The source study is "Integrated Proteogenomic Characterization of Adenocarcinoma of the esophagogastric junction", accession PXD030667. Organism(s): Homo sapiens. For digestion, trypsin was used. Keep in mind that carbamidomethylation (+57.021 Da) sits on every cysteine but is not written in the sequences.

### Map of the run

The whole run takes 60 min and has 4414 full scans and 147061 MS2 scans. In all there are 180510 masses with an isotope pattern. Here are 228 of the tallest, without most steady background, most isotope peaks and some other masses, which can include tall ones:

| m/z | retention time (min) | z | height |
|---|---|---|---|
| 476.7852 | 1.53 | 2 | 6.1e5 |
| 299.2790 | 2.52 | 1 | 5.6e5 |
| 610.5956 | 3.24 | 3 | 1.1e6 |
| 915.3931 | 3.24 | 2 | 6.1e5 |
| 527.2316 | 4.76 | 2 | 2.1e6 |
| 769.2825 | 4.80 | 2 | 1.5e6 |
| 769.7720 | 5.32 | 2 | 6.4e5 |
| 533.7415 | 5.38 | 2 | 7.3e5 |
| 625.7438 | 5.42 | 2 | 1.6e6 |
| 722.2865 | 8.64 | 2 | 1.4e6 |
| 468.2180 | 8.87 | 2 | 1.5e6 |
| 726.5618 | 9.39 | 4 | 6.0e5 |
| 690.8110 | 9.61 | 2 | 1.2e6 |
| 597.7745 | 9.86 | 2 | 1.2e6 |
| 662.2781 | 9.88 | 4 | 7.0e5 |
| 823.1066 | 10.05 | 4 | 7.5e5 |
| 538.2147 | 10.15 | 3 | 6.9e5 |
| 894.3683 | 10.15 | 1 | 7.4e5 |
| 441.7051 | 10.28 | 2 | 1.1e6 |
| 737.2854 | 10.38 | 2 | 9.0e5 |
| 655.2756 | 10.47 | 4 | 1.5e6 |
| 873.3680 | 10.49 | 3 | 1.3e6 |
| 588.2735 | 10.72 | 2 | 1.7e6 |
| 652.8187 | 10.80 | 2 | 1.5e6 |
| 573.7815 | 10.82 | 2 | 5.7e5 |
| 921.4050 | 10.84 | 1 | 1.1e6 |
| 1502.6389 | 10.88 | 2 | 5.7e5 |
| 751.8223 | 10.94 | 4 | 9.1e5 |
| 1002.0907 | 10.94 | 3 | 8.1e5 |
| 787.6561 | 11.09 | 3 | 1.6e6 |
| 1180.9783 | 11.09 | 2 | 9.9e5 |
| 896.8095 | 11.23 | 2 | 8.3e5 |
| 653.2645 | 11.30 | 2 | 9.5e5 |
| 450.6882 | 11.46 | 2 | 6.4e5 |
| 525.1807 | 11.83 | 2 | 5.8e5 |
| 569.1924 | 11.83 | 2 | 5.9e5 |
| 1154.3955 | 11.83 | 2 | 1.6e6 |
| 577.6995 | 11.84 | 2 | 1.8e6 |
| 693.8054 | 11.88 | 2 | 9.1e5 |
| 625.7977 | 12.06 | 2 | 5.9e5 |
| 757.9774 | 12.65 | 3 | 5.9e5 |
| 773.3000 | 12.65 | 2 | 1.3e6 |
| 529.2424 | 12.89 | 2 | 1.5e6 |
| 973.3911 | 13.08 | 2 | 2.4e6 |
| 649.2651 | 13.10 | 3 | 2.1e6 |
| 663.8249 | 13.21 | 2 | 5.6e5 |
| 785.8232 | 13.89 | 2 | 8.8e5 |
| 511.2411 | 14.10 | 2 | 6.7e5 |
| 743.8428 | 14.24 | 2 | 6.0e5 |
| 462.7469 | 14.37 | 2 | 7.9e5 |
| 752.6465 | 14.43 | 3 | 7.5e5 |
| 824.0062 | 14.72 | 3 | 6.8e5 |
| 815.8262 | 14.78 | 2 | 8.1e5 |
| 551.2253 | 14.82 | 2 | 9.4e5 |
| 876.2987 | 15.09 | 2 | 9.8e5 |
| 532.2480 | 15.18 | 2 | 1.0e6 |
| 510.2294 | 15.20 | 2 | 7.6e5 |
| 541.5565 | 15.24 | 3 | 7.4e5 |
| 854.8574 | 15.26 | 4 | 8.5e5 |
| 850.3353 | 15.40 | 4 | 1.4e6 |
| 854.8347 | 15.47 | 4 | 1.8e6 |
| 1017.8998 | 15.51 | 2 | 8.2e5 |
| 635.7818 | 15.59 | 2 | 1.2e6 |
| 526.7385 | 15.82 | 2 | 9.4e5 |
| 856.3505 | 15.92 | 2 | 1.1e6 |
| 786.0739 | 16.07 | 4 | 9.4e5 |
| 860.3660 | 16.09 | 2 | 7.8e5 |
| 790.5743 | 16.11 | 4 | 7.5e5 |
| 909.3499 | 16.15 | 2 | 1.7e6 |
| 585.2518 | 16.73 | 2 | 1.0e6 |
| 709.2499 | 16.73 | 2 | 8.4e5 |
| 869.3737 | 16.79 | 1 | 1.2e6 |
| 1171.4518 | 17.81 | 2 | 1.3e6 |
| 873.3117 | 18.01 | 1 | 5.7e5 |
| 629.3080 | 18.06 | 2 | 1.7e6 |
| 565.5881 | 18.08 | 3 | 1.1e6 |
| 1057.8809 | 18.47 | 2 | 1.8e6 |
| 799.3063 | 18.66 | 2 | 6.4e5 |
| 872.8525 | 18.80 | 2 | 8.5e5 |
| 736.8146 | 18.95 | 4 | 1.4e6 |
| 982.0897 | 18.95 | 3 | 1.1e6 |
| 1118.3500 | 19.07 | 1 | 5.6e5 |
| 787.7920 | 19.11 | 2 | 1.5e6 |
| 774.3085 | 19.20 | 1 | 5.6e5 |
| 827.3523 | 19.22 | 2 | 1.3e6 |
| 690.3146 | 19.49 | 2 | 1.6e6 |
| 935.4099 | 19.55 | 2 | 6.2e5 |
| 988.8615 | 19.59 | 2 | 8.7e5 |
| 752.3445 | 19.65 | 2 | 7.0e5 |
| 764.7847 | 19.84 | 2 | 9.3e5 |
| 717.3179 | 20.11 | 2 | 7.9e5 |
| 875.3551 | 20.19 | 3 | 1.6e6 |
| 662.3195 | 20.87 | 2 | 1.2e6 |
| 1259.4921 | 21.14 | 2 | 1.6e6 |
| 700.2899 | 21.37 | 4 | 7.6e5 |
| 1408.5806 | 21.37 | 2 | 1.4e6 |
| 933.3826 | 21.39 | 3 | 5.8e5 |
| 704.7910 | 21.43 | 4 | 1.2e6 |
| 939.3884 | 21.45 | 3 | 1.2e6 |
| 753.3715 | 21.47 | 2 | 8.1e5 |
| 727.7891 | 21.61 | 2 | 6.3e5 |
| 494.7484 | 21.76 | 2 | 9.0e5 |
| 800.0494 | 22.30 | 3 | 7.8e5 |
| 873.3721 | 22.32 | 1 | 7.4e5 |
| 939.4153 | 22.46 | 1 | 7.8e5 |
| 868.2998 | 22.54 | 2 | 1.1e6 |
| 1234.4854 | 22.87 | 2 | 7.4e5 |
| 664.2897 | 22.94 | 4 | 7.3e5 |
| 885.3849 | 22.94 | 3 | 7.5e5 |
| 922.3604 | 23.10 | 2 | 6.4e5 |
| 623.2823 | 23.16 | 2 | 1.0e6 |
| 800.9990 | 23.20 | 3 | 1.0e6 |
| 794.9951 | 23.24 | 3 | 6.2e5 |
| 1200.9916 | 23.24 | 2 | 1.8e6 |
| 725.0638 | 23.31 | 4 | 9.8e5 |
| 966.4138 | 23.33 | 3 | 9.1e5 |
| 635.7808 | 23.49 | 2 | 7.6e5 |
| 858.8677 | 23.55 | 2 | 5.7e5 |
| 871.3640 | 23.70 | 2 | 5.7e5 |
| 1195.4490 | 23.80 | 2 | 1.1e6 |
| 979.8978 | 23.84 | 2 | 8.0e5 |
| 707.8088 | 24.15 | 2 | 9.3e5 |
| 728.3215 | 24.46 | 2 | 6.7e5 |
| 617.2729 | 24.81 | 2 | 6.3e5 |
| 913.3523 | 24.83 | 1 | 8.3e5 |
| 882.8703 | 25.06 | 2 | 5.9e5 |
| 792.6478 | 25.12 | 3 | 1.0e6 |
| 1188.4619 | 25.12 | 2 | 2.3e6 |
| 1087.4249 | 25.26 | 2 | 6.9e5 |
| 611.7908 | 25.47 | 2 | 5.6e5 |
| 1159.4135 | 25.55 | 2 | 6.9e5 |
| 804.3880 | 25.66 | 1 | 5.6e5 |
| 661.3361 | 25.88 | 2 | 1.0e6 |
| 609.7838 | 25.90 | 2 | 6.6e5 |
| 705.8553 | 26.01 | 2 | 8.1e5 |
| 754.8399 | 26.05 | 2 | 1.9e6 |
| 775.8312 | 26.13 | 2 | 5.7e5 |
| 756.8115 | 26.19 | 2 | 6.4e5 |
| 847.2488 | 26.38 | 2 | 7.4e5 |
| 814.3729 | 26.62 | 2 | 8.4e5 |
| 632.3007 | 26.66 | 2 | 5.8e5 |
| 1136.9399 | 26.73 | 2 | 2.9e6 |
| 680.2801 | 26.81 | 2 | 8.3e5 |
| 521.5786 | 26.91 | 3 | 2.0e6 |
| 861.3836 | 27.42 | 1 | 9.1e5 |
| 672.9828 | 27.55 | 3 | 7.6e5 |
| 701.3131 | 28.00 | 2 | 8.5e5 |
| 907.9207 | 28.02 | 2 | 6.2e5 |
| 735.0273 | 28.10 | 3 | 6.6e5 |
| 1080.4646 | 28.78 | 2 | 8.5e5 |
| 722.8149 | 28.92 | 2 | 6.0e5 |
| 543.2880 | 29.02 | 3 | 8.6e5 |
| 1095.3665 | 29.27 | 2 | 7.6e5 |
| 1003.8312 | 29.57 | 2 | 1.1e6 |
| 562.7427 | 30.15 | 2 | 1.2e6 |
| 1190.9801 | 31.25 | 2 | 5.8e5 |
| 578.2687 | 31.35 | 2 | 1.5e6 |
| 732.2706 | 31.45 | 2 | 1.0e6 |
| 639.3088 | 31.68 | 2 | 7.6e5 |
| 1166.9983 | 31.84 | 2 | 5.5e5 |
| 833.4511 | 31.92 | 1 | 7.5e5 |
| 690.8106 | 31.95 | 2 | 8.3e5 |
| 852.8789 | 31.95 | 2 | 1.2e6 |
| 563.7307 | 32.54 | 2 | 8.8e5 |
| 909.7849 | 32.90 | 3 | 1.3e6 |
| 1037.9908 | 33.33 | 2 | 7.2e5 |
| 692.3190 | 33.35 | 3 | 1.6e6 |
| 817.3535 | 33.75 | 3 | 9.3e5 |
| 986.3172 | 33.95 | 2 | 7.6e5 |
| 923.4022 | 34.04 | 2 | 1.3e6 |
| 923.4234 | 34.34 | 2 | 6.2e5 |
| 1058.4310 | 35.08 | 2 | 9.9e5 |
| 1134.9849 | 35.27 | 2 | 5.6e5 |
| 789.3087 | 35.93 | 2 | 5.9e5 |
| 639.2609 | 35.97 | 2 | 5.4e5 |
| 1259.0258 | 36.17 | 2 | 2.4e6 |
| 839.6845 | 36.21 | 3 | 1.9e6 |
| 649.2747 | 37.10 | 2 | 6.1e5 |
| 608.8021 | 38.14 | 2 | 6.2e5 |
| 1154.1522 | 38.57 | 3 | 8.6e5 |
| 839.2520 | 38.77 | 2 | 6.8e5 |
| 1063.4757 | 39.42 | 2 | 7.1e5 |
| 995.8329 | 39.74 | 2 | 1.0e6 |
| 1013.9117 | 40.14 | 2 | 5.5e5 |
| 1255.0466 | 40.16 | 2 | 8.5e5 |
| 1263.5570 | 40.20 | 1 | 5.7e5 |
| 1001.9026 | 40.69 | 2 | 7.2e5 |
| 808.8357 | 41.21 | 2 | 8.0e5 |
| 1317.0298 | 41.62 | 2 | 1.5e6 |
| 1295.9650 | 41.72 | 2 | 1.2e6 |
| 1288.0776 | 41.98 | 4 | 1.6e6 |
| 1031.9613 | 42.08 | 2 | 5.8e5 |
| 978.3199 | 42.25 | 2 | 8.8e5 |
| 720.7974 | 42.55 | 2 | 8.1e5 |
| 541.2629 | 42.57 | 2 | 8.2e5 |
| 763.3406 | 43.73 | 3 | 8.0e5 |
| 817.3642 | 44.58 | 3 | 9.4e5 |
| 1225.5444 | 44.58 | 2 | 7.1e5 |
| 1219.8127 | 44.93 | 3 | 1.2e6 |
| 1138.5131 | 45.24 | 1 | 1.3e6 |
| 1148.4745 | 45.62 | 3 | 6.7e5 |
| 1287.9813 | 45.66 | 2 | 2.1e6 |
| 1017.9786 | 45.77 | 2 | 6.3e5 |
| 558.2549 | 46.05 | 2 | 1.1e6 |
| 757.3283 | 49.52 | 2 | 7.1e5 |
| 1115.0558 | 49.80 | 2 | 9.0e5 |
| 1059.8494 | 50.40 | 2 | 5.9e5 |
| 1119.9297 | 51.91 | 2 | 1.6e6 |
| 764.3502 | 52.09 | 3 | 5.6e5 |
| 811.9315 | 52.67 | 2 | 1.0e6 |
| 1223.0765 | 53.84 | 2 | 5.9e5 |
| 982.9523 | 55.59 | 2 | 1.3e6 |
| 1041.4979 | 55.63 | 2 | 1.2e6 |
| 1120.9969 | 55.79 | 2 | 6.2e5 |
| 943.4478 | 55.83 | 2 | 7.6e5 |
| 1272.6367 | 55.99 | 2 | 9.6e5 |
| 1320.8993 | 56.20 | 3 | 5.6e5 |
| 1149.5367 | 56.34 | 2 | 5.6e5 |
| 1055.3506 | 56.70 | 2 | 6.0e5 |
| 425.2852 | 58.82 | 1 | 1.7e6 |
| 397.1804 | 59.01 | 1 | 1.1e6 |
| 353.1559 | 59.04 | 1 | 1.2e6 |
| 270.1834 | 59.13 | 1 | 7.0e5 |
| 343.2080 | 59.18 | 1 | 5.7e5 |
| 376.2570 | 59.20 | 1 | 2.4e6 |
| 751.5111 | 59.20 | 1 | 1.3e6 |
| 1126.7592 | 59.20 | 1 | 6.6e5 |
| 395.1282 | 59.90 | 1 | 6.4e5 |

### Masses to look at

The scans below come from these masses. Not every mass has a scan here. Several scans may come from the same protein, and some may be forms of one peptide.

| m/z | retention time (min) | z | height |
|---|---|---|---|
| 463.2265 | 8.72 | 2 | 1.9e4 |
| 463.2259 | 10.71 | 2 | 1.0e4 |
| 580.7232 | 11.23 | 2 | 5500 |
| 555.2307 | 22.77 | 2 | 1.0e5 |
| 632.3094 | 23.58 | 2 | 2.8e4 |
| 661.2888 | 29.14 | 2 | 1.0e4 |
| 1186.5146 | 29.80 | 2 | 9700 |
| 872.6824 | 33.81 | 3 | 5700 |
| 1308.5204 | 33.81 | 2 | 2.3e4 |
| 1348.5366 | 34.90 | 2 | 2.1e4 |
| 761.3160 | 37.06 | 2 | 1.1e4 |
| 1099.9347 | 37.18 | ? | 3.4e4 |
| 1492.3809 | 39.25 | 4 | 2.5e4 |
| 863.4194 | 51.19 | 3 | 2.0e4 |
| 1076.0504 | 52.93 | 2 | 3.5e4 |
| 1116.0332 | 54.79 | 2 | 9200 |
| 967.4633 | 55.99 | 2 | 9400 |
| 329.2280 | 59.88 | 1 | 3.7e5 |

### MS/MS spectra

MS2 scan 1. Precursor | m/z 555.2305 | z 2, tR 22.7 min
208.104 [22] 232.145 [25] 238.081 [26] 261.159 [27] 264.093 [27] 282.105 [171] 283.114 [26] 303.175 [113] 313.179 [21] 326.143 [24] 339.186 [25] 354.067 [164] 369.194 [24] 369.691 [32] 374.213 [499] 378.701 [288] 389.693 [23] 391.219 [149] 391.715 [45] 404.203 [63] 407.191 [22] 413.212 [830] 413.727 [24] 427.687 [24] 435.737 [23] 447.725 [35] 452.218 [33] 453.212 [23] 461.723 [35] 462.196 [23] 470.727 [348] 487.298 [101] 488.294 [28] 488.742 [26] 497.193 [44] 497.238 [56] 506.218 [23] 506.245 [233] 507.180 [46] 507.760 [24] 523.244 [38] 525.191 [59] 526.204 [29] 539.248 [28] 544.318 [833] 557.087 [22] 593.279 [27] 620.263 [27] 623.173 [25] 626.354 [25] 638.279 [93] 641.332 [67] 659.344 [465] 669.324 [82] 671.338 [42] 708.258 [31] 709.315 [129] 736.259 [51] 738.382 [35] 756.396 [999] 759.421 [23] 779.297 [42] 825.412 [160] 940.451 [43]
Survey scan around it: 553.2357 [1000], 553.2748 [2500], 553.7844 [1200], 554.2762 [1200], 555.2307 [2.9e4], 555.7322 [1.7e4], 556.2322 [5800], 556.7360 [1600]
Suggested sequence: ADS[Phospho]PDGLAAGR
Conf.: 0.99
Other possibilities: none in contention
Peak assignments:
mz,ion
303.175,y3
374.213,y4
487.298,y5
544.318,y6
659.344,y7
756.396,y8
378.701,y8^2
462.196,y9^2
354.067,b3
623.173,b6
736.259,b7
641.332,y7-18
738.382,y8-18
369.691,y8-18^2
825.412,y9-98
413.212,y9-98^2
940.451,y10-98
470.727,y10-98^2
525.191,b6-98
638.279,b7-98
709.315,b8-98
708.258,a7
506.245,prec-98^2

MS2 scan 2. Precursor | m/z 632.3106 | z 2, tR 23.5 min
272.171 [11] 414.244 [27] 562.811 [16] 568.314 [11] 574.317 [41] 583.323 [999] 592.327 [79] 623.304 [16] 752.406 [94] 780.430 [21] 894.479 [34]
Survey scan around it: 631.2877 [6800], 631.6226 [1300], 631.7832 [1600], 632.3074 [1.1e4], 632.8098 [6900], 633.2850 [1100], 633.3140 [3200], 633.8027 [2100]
Suggested sequence: GSIRPSIS[Phospho]NPR
Conf.: 0.55
Other possibilities: GSIRPS[Phospho]ISNPR - 0.35
Same sequence; the site is what is uncertain.
Peak assignments (first sequence):
mz,ion
272.171,y2
414.244,b4
568.314,y5-98
752.406,y7-98
780.430,b8-98
894.479,b9-98
583.323,prec-98^2
623.304,prec-18^2

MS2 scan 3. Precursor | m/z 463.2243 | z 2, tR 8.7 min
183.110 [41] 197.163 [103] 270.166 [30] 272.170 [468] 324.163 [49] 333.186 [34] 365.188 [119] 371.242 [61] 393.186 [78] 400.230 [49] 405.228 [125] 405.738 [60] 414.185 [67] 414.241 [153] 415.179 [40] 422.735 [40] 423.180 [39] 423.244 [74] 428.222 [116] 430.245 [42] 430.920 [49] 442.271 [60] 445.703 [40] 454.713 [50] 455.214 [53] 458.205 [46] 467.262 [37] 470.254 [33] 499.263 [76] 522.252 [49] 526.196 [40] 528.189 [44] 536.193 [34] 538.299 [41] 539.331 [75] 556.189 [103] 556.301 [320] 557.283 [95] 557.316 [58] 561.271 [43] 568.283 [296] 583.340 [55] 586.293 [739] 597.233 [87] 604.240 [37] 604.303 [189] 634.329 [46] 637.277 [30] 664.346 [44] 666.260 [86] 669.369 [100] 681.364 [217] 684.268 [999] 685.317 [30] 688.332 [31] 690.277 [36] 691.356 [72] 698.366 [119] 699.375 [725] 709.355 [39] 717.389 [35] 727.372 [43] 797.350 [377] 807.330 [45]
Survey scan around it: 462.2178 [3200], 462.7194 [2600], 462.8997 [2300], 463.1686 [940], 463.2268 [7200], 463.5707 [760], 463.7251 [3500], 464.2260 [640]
Suggested sequence: KLSASS[Phospho]PR
Conf.: 0.95
Other possibilities: none in contention
Peak assignments:
mz,ion
272.170,y2
526.196,y4
597.233,y5
684.268,y6
797.350,y7
428.222,y4-98
499.263,y5-98
586.293,y6-98
666.260,y6-18
699.375,y7-98
470.254,b5-17
556.301,b6-98
414.241,prec-98^2
454.713,prec-17^2
455.214,prec-17^2 13C

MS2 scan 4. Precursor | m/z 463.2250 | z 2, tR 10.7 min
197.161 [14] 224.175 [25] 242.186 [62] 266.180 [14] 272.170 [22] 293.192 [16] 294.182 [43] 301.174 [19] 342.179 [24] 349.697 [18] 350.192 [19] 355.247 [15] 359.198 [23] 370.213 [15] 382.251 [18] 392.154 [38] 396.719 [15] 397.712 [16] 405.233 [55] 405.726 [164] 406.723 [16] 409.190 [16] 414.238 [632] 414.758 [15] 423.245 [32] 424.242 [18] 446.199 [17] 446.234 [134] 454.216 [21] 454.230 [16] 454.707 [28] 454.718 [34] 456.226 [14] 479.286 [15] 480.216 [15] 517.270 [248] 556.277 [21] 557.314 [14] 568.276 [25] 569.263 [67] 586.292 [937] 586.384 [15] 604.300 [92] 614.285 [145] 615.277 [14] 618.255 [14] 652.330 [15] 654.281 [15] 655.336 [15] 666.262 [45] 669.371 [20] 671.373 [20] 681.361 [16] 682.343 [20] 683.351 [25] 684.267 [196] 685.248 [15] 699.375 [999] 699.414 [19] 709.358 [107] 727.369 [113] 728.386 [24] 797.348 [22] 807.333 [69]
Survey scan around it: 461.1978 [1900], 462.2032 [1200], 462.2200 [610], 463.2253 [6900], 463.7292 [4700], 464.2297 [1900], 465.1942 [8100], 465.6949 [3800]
Same precursor as scan 3, but 2 min later. A modification may sit on another residue here, which would move the fragments between the two sites. The peaks in common include that scan's y2, y6 and y7.
Suggested sequence: KLS[Phospho]ASSPR
Conf.: 0.99
Other possibilities: none in contention
Peak assignments:
mz,ion
272.170,y2
359.198,y3
446.234,y4
517.270,y5
684.267,y6
797.348,y7
242.186,b2
409.190,b3
480.216,b4
654.281,b6
342.179,y3-17
586.292,y6-98
666.262,y6-18
699.375,y7-98
350.192,y7-98^2
224.175,b2-18
392.154,b3-17
414.238,prec-98^2
454.216,prec-18^2
454.718,prec-17^2

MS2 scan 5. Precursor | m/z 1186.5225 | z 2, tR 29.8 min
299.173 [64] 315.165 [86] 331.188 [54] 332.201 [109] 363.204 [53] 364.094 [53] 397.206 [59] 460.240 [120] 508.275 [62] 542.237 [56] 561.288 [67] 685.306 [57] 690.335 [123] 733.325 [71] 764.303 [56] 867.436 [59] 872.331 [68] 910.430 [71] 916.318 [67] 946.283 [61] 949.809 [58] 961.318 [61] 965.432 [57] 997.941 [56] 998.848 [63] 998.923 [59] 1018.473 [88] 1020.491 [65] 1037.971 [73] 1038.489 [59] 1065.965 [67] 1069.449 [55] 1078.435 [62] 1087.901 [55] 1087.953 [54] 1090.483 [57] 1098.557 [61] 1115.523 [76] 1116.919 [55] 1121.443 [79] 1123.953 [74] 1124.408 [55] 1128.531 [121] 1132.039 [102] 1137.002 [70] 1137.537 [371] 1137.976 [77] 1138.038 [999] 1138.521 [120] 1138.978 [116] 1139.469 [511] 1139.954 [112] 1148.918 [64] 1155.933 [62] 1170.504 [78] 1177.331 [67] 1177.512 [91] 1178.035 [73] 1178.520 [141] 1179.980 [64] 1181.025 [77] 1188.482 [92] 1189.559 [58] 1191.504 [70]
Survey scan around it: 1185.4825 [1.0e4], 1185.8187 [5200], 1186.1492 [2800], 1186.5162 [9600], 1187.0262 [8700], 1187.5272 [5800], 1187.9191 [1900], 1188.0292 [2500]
Suggested sequence: T[Phospho]VSASESEDRLVAEQETEPSK
Conf.: 0.50
Other possibilities: anything else - 0.50
Peak assignments:
mz,ion
460.240,y4
561.288,y5
690.335,y6
1018.473,y9
1037.971,y19-17^2
1124.408,b10-18
1137.537,prec-98^2
1177.512,prec-18^2
1178.035,prec-17^2

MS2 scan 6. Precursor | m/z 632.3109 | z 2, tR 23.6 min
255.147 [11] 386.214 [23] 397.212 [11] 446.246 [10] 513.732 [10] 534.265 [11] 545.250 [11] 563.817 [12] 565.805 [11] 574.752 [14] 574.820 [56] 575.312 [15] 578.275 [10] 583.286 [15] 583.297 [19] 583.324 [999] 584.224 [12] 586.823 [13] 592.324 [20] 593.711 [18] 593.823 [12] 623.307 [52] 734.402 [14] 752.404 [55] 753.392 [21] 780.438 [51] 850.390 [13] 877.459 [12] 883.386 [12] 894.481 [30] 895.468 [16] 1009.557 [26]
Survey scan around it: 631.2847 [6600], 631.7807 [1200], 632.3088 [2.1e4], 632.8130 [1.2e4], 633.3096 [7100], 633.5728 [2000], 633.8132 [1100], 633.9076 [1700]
Suggested sequence: GSIRPSIS[Phospho]NPR
Conf.: 0.45
Other possibilities: GSIRPS[Phospho]ISNPR - 0.40; anything else - 0.15
Same sequence; the site is what is uncertain.
Peak assignments (first sequence):
mz,ion
386.214,y3
850.390,y7
545.250,b10^2
255.147,y2-17
752.404,y7-98
397.212,b4-17
780.438,b8-98
894.481,b9-98
583.324,prec-98^2
623.307,prec-18^2

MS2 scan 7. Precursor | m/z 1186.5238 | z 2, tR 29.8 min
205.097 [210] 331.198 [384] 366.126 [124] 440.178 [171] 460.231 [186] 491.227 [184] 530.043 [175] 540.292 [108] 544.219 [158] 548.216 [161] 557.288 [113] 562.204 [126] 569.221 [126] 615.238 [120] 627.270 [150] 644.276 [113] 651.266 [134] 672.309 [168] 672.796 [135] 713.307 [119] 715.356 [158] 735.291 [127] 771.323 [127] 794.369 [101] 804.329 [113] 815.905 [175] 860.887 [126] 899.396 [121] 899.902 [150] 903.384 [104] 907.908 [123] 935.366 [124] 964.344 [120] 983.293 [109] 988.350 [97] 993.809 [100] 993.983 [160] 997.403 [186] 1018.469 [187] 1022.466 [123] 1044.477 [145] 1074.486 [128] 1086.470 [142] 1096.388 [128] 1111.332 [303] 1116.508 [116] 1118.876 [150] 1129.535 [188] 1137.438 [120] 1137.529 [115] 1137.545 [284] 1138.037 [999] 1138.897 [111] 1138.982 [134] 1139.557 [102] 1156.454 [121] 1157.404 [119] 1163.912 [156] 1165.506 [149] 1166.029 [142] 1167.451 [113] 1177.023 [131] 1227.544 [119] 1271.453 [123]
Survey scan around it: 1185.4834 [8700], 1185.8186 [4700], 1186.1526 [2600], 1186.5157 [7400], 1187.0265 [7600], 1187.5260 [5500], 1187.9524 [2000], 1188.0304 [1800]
Suggested sequence: TVSASES[Phospho]EDRLVAEQETEPSK
Conf.: 0.45
Other possibilities: T[Phospho]VSASESEDRLVAEQETEPSK - 0.15; TVSAS[Phospho]ESEDRLVAEQETEPSK - 0.15; TVS[Phospho]ASESEDRLVAEQETEPSK - 0.10
Same sequence; the site is what is uncertain.
Peak assignments (first sequence):
mz,ion
331.198,y3
460.231,y4
1018.469,y9
815.905,y14^2
899.396,y15^2
1086.470,y19^2
713.307,b13^2
672.309,y6-18
993.983,y18-98^2
1044.477,b10-98
907.908,b17-98^2
1137.545,prec-98^2
899.902,y15^2 13C

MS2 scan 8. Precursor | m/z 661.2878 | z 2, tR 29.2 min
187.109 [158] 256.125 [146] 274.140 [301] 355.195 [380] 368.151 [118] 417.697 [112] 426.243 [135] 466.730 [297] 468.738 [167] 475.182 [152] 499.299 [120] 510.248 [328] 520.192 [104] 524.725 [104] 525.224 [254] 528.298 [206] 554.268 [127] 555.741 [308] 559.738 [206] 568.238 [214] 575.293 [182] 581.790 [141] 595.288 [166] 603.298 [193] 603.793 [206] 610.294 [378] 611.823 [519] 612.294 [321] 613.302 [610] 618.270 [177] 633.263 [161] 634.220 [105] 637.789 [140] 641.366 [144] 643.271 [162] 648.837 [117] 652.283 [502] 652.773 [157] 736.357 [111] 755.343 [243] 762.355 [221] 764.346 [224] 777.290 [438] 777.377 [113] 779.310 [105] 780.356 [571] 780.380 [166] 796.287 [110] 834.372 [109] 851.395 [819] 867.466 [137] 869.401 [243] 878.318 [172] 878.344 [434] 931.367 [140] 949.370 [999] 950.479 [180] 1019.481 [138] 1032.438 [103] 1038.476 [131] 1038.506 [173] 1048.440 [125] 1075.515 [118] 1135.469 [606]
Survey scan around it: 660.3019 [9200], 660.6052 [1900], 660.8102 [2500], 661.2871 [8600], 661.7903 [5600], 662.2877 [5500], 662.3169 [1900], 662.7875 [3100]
Suggested sequence: SVSVATS[Phospho]GSGFSR
Conf.: 0.95
Other possibilities: none in contention
Peak assignments:
mz,ion
610.294,y6
777.290,y7
878.344,y8
949.370,y9
1048.440,y10
524.725,y10^2
1135.469,y11
568.238,y11^2
187.109,b2
274.140,b3
780.356,y8-98
851.395,y9-98
931.367,y9-18
950.479,y10-98
559.738,y11-17^2
256.125,b3-18
355.195,b4-18
426.243,b5-18
612.294,prec-98^2
652.283,prec-18^2
652.773,prec-17^2

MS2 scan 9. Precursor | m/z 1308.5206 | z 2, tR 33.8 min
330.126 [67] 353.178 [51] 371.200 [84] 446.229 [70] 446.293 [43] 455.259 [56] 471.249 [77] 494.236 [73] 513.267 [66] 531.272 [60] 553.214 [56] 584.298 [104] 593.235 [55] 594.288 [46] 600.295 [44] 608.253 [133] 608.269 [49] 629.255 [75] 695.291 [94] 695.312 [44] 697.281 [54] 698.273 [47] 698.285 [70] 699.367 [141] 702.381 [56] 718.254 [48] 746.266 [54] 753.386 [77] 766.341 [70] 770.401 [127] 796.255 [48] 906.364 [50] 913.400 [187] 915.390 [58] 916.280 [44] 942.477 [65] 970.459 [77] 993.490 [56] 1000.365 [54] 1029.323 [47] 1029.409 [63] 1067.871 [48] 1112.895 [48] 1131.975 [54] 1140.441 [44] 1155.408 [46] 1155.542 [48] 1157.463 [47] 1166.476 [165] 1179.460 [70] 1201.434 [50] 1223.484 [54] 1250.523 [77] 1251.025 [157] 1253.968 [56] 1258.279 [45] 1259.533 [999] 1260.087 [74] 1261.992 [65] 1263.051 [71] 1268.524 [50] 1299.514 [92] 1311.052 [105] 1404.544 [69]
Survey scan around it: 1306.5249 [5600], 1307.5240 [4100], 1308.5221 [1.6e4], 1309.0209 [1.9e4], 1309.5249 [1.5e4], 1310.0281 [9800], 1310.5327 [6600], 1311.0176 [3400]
Suggested sequence: SVS[Phospho]KESVASMGADSGDDFASDGSSSR
Conf.: 0.35
Other possibilities: SVSKES[Phospho]VASMGADSGDDFASDGSSSR - 0.30; S[Phospho]VSKESVASMGADSGDDFASDGSSSR - 0.20; anything else - 0.15
Same sequence; the site is what is uncertain.
Peak assignments (first sequence):
mz,ion
608.269,y6
695.291,y7
766.341,y8
913.400,y9
1131.975,y23^2
698.273,b6
1166.476,y24-98^2
513.267,b5-98
593.235,b5-18
600.295,b6-98
699.367,b7-98
770.401,b8-98
1259.533,prec-98^2
1299.514,prec-18^2

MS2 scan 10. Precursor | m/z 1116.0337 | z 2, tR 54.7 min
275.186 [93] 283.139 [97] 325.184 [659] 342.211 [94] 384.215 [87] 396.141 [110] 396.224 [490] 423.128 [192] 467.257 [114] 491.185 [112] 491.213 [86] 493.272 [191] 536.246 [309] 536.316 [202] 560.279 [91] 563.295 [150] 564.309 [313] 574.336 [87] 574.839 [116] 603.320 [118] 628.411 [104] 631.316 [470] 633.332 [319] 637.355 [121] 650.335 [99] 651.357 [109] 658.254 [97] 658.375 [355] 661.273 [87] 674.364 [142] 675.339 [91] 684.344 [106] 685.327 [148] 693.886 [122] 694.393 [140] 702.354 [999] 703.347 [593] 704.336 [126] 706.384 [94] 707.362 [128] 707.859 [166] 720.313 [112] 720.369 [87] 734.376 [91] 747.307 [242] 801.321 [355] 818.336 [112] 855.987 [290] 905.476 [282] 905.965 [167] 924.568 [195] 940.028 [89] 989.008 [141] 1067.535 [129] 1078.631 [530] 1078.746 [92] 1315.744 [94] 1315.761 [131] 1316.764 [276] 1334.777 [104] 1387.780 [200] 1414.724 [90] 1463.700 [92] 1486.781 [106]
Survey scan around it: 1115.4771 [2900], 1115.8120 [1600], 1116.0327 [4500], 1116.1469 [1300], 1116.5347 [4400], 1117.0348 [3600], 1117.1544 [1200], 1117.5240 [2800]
Suggested sequence: S[Phospho]SPAPNLAPAS[Phospho]PGPAQLQLVR
Conf.: 0.55
Other possibilities: SS[Phospho]PAPNLAPAS[Phospho]PGPAQLQLVR - 0.30
Same sequence; the site is what is uncertain.
Peak assignments (first sequence):
mz,ion
628.411,y5
924.568,y8
1078.631,y10
707.362,y13^2
989.008,y19^2
423.128,b4
747.307,b7
818.336,b8
574.336,y11-98^2
650.335,y12-17^2
1315.744,y13-98
658.375,y13-98^2
693.886,y14-98^2
734.376,y14-17^2
855.987,y17-98^2
940.028,y19-98^2
536.246,b6-98
720.369,b8-98
801.321,b8-17
283.139,int(APN)
325.184,int(PNL)
396.224,int(APNL)
493.272,int(PAPNL)
564.309,int(PAPNLA)
574.839,y11-98^2 13C
694.393,y14-98^2 13C
707.859,y13^2 13C

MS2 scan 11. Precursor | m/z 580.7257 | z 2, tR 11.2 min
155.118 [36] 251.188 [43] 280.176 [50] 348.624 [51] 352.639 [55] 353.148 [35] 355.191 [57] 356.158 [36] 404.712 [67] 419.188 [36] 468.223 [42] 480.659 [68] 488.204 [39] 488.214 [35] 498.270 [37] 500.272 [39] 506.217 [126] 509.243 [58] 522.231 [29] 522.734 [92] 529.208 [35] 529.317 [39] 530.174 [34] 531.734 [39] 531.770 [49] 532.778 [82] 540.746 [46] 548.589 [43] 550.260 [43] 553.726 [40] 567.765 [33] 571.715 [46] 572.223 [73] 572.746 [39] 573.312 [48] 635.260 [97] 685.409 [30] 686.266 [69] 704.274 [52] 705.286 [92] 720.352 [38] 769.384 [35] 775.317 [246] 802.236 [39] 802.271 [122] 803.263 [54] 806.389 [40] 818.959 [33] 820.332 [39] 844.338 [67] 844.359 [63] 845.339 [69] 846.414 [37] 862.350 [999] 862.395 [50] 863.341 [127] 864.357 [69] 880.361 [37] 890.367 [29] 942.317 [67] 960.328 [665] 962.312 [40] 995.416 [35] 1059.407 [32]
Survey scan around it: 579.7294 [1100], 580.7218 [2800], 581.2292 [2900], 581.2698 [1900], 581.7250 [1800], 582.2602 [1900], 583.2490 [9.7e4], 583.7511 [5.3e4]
Suggested sequence: TVSAS[Phospho]ESEDR
Conf.: 0.99
Other possibilities: none in contention
Peak assignments:
mz,ion
419.188,y3
506.217,y4
635.260,y5
802.271,y6
960.328,y8
480.659,y8^2
1059.407,y9
488.214,y4-18
704.274,y6-98
352.639,y6-98^2
775.317,y7-98
862.350,y8-98
942.317,y8-18
531.734,prec-98^2
571.715,prec-18^2
572.223,prec-17^2

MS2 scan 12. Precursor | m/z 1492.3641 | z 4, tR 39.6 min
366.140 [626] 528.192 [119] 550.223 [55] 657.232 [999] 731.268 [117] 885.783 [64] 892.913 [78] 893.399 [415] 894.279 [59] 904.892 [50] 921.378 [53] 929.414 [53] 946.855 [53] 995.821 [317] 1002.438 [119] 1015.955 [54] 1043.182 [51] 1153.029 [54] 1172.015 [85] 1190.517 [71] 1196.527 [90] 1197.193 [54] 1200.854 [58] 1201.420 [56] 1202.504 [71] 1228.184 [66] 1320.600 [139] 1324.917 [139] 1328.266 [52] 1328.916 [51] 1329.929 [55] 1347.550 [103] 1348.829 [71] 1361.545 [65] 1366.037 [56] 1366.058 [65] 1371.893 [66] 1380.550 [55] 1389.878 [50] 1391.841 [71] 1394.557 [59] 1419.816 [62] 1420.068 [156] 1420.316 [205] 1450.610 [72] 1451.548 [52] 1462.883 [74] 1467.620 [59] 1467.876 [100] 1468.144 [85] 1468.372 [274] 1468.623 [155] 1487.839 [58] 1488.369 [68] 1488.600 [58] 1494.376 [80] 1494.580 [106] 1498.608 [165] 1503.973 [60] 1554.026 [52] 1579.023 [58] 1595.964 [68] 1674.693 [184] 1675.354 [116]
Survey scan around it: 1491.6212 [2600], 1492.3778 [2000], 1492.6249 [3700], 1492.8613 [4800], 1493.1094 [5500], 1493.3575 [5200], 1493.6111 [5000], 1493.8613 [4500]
Suggested sequence: none found

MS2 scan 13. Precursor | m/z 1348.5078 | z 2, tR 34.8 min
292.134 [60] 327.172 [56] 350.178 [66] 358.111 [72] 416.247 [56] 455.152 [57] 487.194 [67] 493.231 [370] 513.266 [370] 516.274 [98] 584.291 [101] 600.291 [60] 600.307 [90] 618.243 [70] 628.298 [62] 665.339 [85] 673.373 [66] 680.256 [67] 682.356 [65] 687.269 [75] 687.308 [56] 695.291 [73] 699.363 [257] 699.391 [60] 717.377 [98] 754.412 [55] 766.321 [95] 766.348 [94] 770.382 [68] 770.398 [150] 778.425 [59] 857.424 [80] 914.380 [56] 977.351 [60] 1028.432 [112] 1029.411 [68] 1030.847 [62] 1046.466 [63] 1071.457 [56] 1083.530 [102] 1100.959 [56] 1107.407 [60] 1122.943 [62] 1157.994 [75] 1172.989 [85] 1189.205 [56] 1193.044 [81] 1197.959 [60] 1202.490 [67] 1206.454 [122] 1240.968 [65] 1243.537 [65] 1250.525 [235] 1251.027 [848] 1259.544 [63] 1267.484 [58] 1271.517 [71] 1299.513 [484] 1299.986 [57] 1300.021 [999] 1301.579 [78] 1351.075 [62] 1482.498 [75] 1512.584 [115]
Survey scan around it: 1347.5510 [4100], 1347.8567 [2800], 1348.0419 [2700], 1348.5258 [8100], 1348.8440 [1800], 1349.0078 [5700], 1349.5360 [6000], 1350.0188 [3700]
Suggested sequence: S[Phospho]VSKESVASMGADS[Phospho]GDDFASDGSSSR
Conf.: 0.35
Other possibilities: SVSKESVAS[Phospho]MGADS[Phospho]GDDFASDGSSSR - 0.30; SVS[Phospho]KESVASMGADS[Phospho]GDDFASDGSSSR - 0.10; SVSKES[Phospho]VASMGADS[Phospho]GDDFASDGSSSR - 0.10; anything else - 0.15
Same sequence; the site is what is uncertain.
Peak assignments (first sequence):
mz,ion
493.231,y5
695.291,y7
766.321,y8
1028.432,y10
1482.498,y14
1512.584,y16-98
1122.943,y23-98^2
1206.454,y24-18^2
513.266,b5-98
600.291,b6-98
680.256,b6-18
699.363,b7-98
770.398,b8-98
857.424,b9-98
1299.513,prec-98^2
1300.021,prec-98^2 13C

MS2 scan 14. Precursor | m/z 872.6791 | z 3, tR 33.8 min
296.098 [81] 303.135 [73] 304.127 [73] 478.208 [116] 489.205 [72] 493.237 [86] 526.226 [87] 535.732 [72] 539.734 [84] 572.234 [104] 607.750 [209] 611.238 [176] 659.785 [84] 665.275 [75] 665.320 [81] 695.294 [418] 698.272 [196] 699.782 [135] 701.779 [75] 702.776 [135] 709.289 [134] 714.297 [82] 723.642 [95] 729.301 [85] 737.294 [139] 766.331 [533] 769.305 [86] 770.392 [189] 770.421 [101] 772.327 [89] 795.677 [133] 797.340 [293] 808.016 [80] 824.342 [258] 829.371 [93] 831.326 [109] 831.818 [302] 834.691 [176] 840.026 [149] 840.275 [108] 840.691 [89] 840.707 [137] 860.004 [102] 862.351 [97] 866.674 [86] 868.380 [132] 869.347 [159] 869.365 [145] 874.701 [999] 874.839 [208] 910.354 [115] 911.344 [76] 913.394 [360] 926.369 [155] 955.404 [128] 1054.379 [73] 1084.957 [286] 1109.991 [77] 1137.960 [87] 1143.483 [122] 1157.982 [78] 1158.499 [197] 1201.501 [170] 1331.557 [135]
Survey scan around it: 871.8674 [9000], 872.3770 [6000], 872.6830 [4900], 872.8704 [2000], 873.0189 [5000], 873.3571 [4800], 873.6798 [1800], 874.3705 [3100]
Suggested sequence: SVS[Phospho]KESVASMGADSGDDFASDGSSSR
Conf.: 0.80
Other possibilities: S[Phospho]VSKESVASMGADSGDDFASDGSSSR - 0.10; SVSKES[Phospho]VASMGADSGDDFASDGSSSR - 0.10
Same sequence; the site is what is uncertain.
Peak assignments (first sequence):
mz,ion
493.237,y5
695.294,y7
766.331,y8
913.394,y9
701.779,y14^2
831.326,y17^2
874.839,y18^2
910.354,y19^2
611.238,b5
698.272,b6
797.340,b7
868.380,b8
955.404,b9
478.208,b9^2
1143.483,b11
572.234,b11^2
607.750,b12^2
665.275,b13^2
737.294,b15^2
770.392,b8-98
699.782,b14-18^2
840.026,prec-98^3
866.674,prec-18^3
296.098,int(S[Phospho]K)

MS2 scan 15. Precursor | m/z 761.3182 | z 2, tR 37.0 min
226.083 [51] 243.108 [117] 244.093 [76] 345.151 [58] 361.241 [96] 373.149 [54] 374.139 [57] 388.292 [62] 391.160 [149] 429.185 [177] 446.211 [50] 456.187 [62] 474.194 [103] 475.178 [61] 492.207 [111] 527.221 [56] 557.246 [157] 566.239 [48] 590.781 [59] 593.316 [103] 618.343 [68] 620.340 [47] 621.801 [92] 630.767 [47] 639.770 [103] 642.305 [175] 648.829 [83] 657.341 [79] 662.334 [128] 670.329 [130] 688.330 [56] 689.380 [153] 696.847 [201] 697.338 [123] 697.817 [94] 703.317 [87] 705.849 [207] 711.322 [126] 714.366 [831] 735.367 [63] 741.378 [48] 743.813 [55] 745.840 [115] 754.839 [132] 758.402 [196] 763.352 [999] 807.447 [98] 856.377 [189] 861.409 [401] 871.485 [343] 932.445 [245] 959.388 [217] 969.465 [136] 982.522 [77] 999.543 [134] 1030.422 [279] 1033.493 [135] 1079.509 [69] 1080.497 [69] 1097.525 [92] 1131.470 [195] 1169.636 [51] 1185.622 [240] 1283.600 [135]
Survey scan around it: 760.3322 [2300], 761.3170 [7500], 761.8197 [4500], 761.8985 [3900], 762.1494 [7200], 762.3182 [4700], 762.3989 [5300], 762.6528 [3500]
Suggested sequence: ENFTAGS[Phospho]DCVTLK
Conf.: 0.99
Other possibilities: none in contention
Peak assignments:
mz,ion
361.241,y3
620.340,y5
735.367,y6
959.388,y8
1030.422,y9
1131.470,y10
566.239,y10^2
639.770,y11^2
244.093,b2
391.160,b3
492.207,b4
861.409,y8-98
932.445,y9-98
1033.493,y10-98
590.781,y11-98^2
630.767,y11-18^2
226.083,b2-18
373.149,b3-18
474.194,b4-18
475.178,b4-17

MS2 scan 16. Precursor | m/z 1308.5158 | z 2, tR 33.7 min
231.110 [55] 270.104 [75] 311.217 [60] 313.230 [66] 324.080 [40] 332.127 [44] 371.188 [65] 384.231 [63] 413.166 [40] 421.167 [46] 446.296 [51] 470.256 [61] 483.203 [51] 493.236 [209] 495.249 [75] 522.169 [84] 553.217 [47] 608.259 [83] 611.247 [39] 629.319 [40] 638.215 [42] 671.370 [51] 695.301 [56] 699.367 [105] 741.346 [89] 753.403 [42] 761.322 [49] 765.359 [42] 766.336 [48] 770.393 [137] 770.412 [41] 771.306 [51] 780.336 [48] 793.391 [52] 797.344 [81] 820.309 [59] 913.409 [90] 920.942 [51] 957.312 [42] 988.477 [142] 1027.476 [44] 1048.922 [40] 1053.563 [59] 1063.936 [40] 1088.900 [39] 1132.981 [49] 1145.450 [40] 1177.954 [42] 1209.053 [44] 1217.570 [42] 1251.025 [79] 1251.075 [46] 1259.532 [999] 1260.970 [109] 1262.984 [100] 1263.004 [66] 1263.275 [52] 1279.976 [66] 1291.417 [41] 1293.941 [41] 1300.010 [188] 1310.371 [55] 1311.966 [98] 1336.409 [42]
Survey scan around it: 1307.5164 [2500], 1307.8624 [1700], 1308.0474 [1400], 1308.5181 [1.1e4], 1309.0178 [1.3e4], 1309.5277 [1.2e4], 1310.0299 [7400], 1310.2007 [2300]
Suggested sequence: S[Phospho]VSKESVASMGADSGDDFASDGSSSR
Conf.: 0.75
Other possibilities: SVS[Phospho]KESVASMGADSGDDFASDGSSSR - 0.10
Same sequence; the site is what is uncertain.
Peak assignments (first sequence):
mz,ion
493.236,y5
608.259,y6
695.301,y7
766.336,y8
913.409,y9
611.247,b5
797.344,b7
1177.954,b24^2
384.231,b4-98
699.367,b7-98
770.412,b8-98
988.477,b10-98
1259.532,prec-98^2
1300.010,prec-17^2

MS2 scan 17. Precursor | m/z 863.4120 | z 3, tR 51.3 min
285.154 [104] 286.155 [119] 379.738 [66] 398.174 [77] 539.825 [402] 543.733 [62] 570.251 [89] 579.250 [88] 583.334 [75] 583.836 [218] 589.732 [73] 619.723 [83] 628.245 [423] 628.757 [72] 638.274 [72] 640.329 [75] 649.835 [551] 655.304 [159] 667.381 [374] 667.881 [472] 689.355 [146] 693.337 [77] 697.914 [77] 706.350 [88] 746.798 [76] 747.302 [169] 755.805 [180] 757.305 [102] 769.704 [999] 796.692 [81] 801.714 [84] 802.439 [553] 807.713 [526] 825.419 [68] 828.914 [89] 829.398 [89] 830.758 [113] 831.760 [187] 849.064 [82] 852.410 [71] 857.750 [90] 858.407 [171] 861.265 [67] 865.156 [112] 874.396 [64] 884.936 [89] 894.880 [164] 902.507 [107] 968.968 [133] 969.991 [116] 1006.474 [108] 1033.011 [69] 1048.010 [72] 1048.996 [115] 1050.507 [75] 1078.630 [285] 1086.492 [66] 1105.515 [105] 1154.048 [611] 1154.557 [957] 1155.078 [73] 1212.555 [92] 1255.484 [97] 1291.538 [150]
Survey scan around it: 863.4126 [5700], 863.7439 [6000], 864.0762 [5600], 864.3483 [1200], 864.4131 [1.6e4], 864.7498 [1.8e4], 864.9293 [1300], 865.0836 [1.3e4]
Suggested sequence: GSGRS[Phospho]S[Phospho]PAPNLAPASPGPAQLQLVR
Conf.: 0.25
Other possibilities: GS[Phospho]GRSS[Phospho]PAPNLAPASPGPAQLQLVR - 0.25; GS[Phospho]GRS[Phospho]SPAPNLAPASPGPAQLQLVR - 0.05; anything else - 0.45
Same sequence; the site is what is uncertain.
Peak assignments (first sequence):
mz,ion
1078.630,y10
539.825,y10^2
583.334,y11^2
667.381,y13^2
1255.484,b12
628.245,b12^2
755.805,b15^2
543.733,b11-98^2
746.798,b15-18^2
830.758,prec-98^3
667.881,y13^2 13C

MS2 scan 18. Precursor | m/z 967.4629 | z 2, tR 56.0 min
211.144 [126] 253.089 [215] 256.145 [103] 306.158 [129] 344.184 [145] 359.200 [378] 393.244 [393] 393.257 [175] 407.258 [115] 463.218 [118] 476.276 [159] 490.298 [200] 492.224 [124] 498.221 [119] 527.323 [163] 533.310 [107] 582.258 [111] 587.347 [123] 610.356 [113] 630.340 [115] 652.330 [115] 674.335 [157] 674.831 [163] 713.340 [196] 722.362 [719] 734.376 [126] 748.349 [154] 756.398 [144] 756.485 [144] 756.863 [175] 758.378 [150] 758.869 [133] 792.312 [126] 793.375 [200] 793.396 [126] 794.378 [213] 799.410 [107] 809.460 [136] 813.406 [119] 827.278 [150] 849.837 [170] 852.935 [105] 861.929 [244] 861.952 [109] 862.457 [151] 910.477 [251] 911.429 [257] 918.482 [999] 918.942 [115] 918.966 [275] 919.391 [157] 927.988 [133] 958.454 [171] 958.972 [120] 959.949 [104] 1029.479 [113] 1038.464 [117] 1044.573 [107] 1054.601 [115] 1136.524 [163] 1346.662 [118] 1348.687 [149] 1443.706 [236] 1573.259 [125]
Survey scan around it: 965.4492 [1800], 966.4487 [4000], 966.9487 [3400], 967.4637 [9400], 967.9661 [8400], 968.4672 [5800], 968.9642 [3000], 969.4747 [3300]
Suggested sequence: LPLS[Phospho]PPLVEDSAFEPSR
Conf.: 0.99
Other possibilities: none in contention
Peak assignments:
mz,ion
359.200,y3
793.375,y7
1136.524,y10
1346.662,y12
1443.706,y13
722.362,y13^2
211.144,b2
713.340,y13-18^2
756.863,y14-98^2
813.406,y15-98^2
861.929,y16-98^2
393.244,b4-98
490.298,b5-98
587.347,b6-98
918.482,prec-98^2
958.454,prec-18^2
958.972,prec-17^2

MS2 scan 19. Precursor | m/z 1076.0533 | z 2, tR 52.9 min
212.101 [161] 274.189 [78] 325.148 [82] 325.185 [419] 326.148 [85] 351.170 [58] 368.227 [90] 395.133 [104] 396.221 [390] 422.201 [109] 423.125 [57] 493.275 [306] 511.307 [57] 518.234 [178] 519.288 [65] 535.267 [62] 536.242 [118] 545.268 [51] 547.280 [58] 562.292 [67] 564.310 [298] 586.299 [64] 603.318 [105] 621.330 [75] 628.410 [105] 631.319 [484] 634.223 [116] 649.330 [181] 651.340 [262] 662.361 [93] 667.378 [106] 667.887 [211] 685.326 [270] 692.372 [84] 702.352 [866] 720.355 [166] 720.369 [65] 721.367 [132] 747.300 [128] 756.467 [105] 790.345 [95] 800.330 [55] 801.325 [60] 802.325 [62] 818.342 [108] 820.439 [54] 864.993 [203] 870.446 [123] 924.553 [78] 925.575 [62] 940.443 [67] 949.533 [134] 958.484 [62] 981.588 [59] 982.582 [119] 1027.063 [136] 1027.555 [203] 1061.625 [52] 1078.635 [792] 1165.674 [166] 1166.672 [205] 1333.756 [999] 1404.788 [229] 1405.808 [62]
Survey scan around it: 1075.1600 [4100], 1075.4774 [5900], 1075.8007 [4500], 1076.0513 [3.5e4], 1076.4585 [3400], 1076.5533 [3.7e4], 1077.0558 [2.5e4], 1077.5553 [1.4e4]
Suggested sequence: SS[Phospho]PAPNLAPASPGPAQLQLVR
Conf.: 0.65
Other possibilities: S[Phospho]SPAPNLAPASPGPAQLQLVR - 0.30
Same sequence; the site is what is uncertain.
Peak assignments (first sequence):
mz,ion
274.189,y2
628.410,y5
756.467,y6
924.553,y8
981.588,y9
1078.635,y10
1165.674,y11
1333.756,y13
667.378,y13^2
1404.788,y14
864.993,y17^2
423.125,b4
634.223,b6
747.300,b7
818.342,b8
1061.625,y10-17
325.148,b4-98
422.201,b5-98
536.242,b6-98
649.330,b7-98
720.369,b8-98
800.330,b8-18
801.325,b8-17
395.133,a4
790.345,a8
1027.063,prec-98^2
325.185,int(PNL)
396.221,int(APNL)
493.275,int(PAPNL)
564.310,int(PAPNLA)
802.325,b8-17 13C
1166.672,y11 13C

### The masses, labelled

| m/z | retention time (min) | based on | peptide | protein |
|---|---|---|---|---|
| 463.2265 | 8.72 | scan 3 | KLSASS[Phospho]PR | ZMYND11 |
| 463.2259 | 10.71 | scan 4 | KLS[Phospho]ASSPR | ZMYND11 |
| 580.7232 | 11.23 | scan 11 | TVSAS[Phospho]ESEDR | CCPG1 |
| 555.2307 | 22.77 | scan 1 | ADS[Phospho]PDGLAAGR | KANK3 |
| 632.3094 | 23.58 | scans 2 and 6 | GSIRPSIS[Phospho]NPR (site uncertain) | GOLGA1 |
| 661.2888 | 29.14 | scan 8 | SVSVATS[Phospho]GSGFSR | FAM110C |
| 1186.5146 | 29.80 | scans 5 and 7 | T[Phospho]VSASESEDRLVAEQETEPSK (uncertain) | CCPG1, if the peptide is right |
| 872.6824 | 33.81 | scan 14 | SVS[Phospho]KESVASMGADSGDDFASDGSSSR (site uncertain) | GOLGA1 |
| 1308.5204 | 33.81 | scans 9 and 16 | S[Phospho]VSKESVASMGADSGDDFASDGSSSR (site uncertain) | GOLGA1 |
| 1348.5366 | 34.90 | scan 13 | S[Phospho]VSKESVASMGADS[Phospho]GDDFASDGSSSR (site uncertain) | GOLGA1 |
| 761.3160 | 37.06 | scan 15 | ENFTAGS[Phospho]DCVTLK | FAM110C |
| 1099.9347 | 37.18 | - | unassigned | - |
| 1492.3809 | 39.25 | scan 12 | unassigned | - |
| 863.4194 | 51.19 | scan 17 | GSGRS[Phospho]S[Phospho]PAPNLAPASPGPAQLQLVR (only a guess) | KANK3, if the peptide is right |
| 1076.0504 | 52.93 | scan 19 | SS[Phospho]PAPNLAPASPGPAQLQLVR (site uncertain) | KANK3 |
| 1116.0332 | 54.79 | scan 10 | S[Phospho]SPAPNLAPAS[Phospho]PGPAQLQLVR (site uncertain) | KANK3 |
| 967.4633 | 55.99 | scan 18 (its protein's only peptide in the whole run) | LPLS[Phospho]PPLVEDSAFEPSR | MOCS2 (rests on one peptide) |
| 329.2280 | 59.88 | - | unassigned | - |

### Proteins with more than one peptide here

- Scans 1, 10 and 19: 2 peptides of KN motif and ankyrin repeat domain-containing protein 3 (KANK3, Q6NY19). These scans cover residues 167-187 and 269-279 of its 821 residues. Scan 17 may belong here too.
- Scans 2, 6, 9, 13, 14 and 16: 2 peptides of Golgin subfamily A member 1 (GOLGA1, Q92805). These scans cover residues 28-53 and 753-763 of its 767 residues.
- Scans 7 and 11: 2 peptides of Cell cycle progression protein 1 (CCPG1, Q9ULG6). These scans cover residues 184-204 of its 757 residues. Scan 5 may belong here too.
- Scans 8 and 15: 2 peptides of Protein FAM110C (FAM110C, Q1W6H9). These scans cover residues 235-247 and 250-262 of its 321 residues.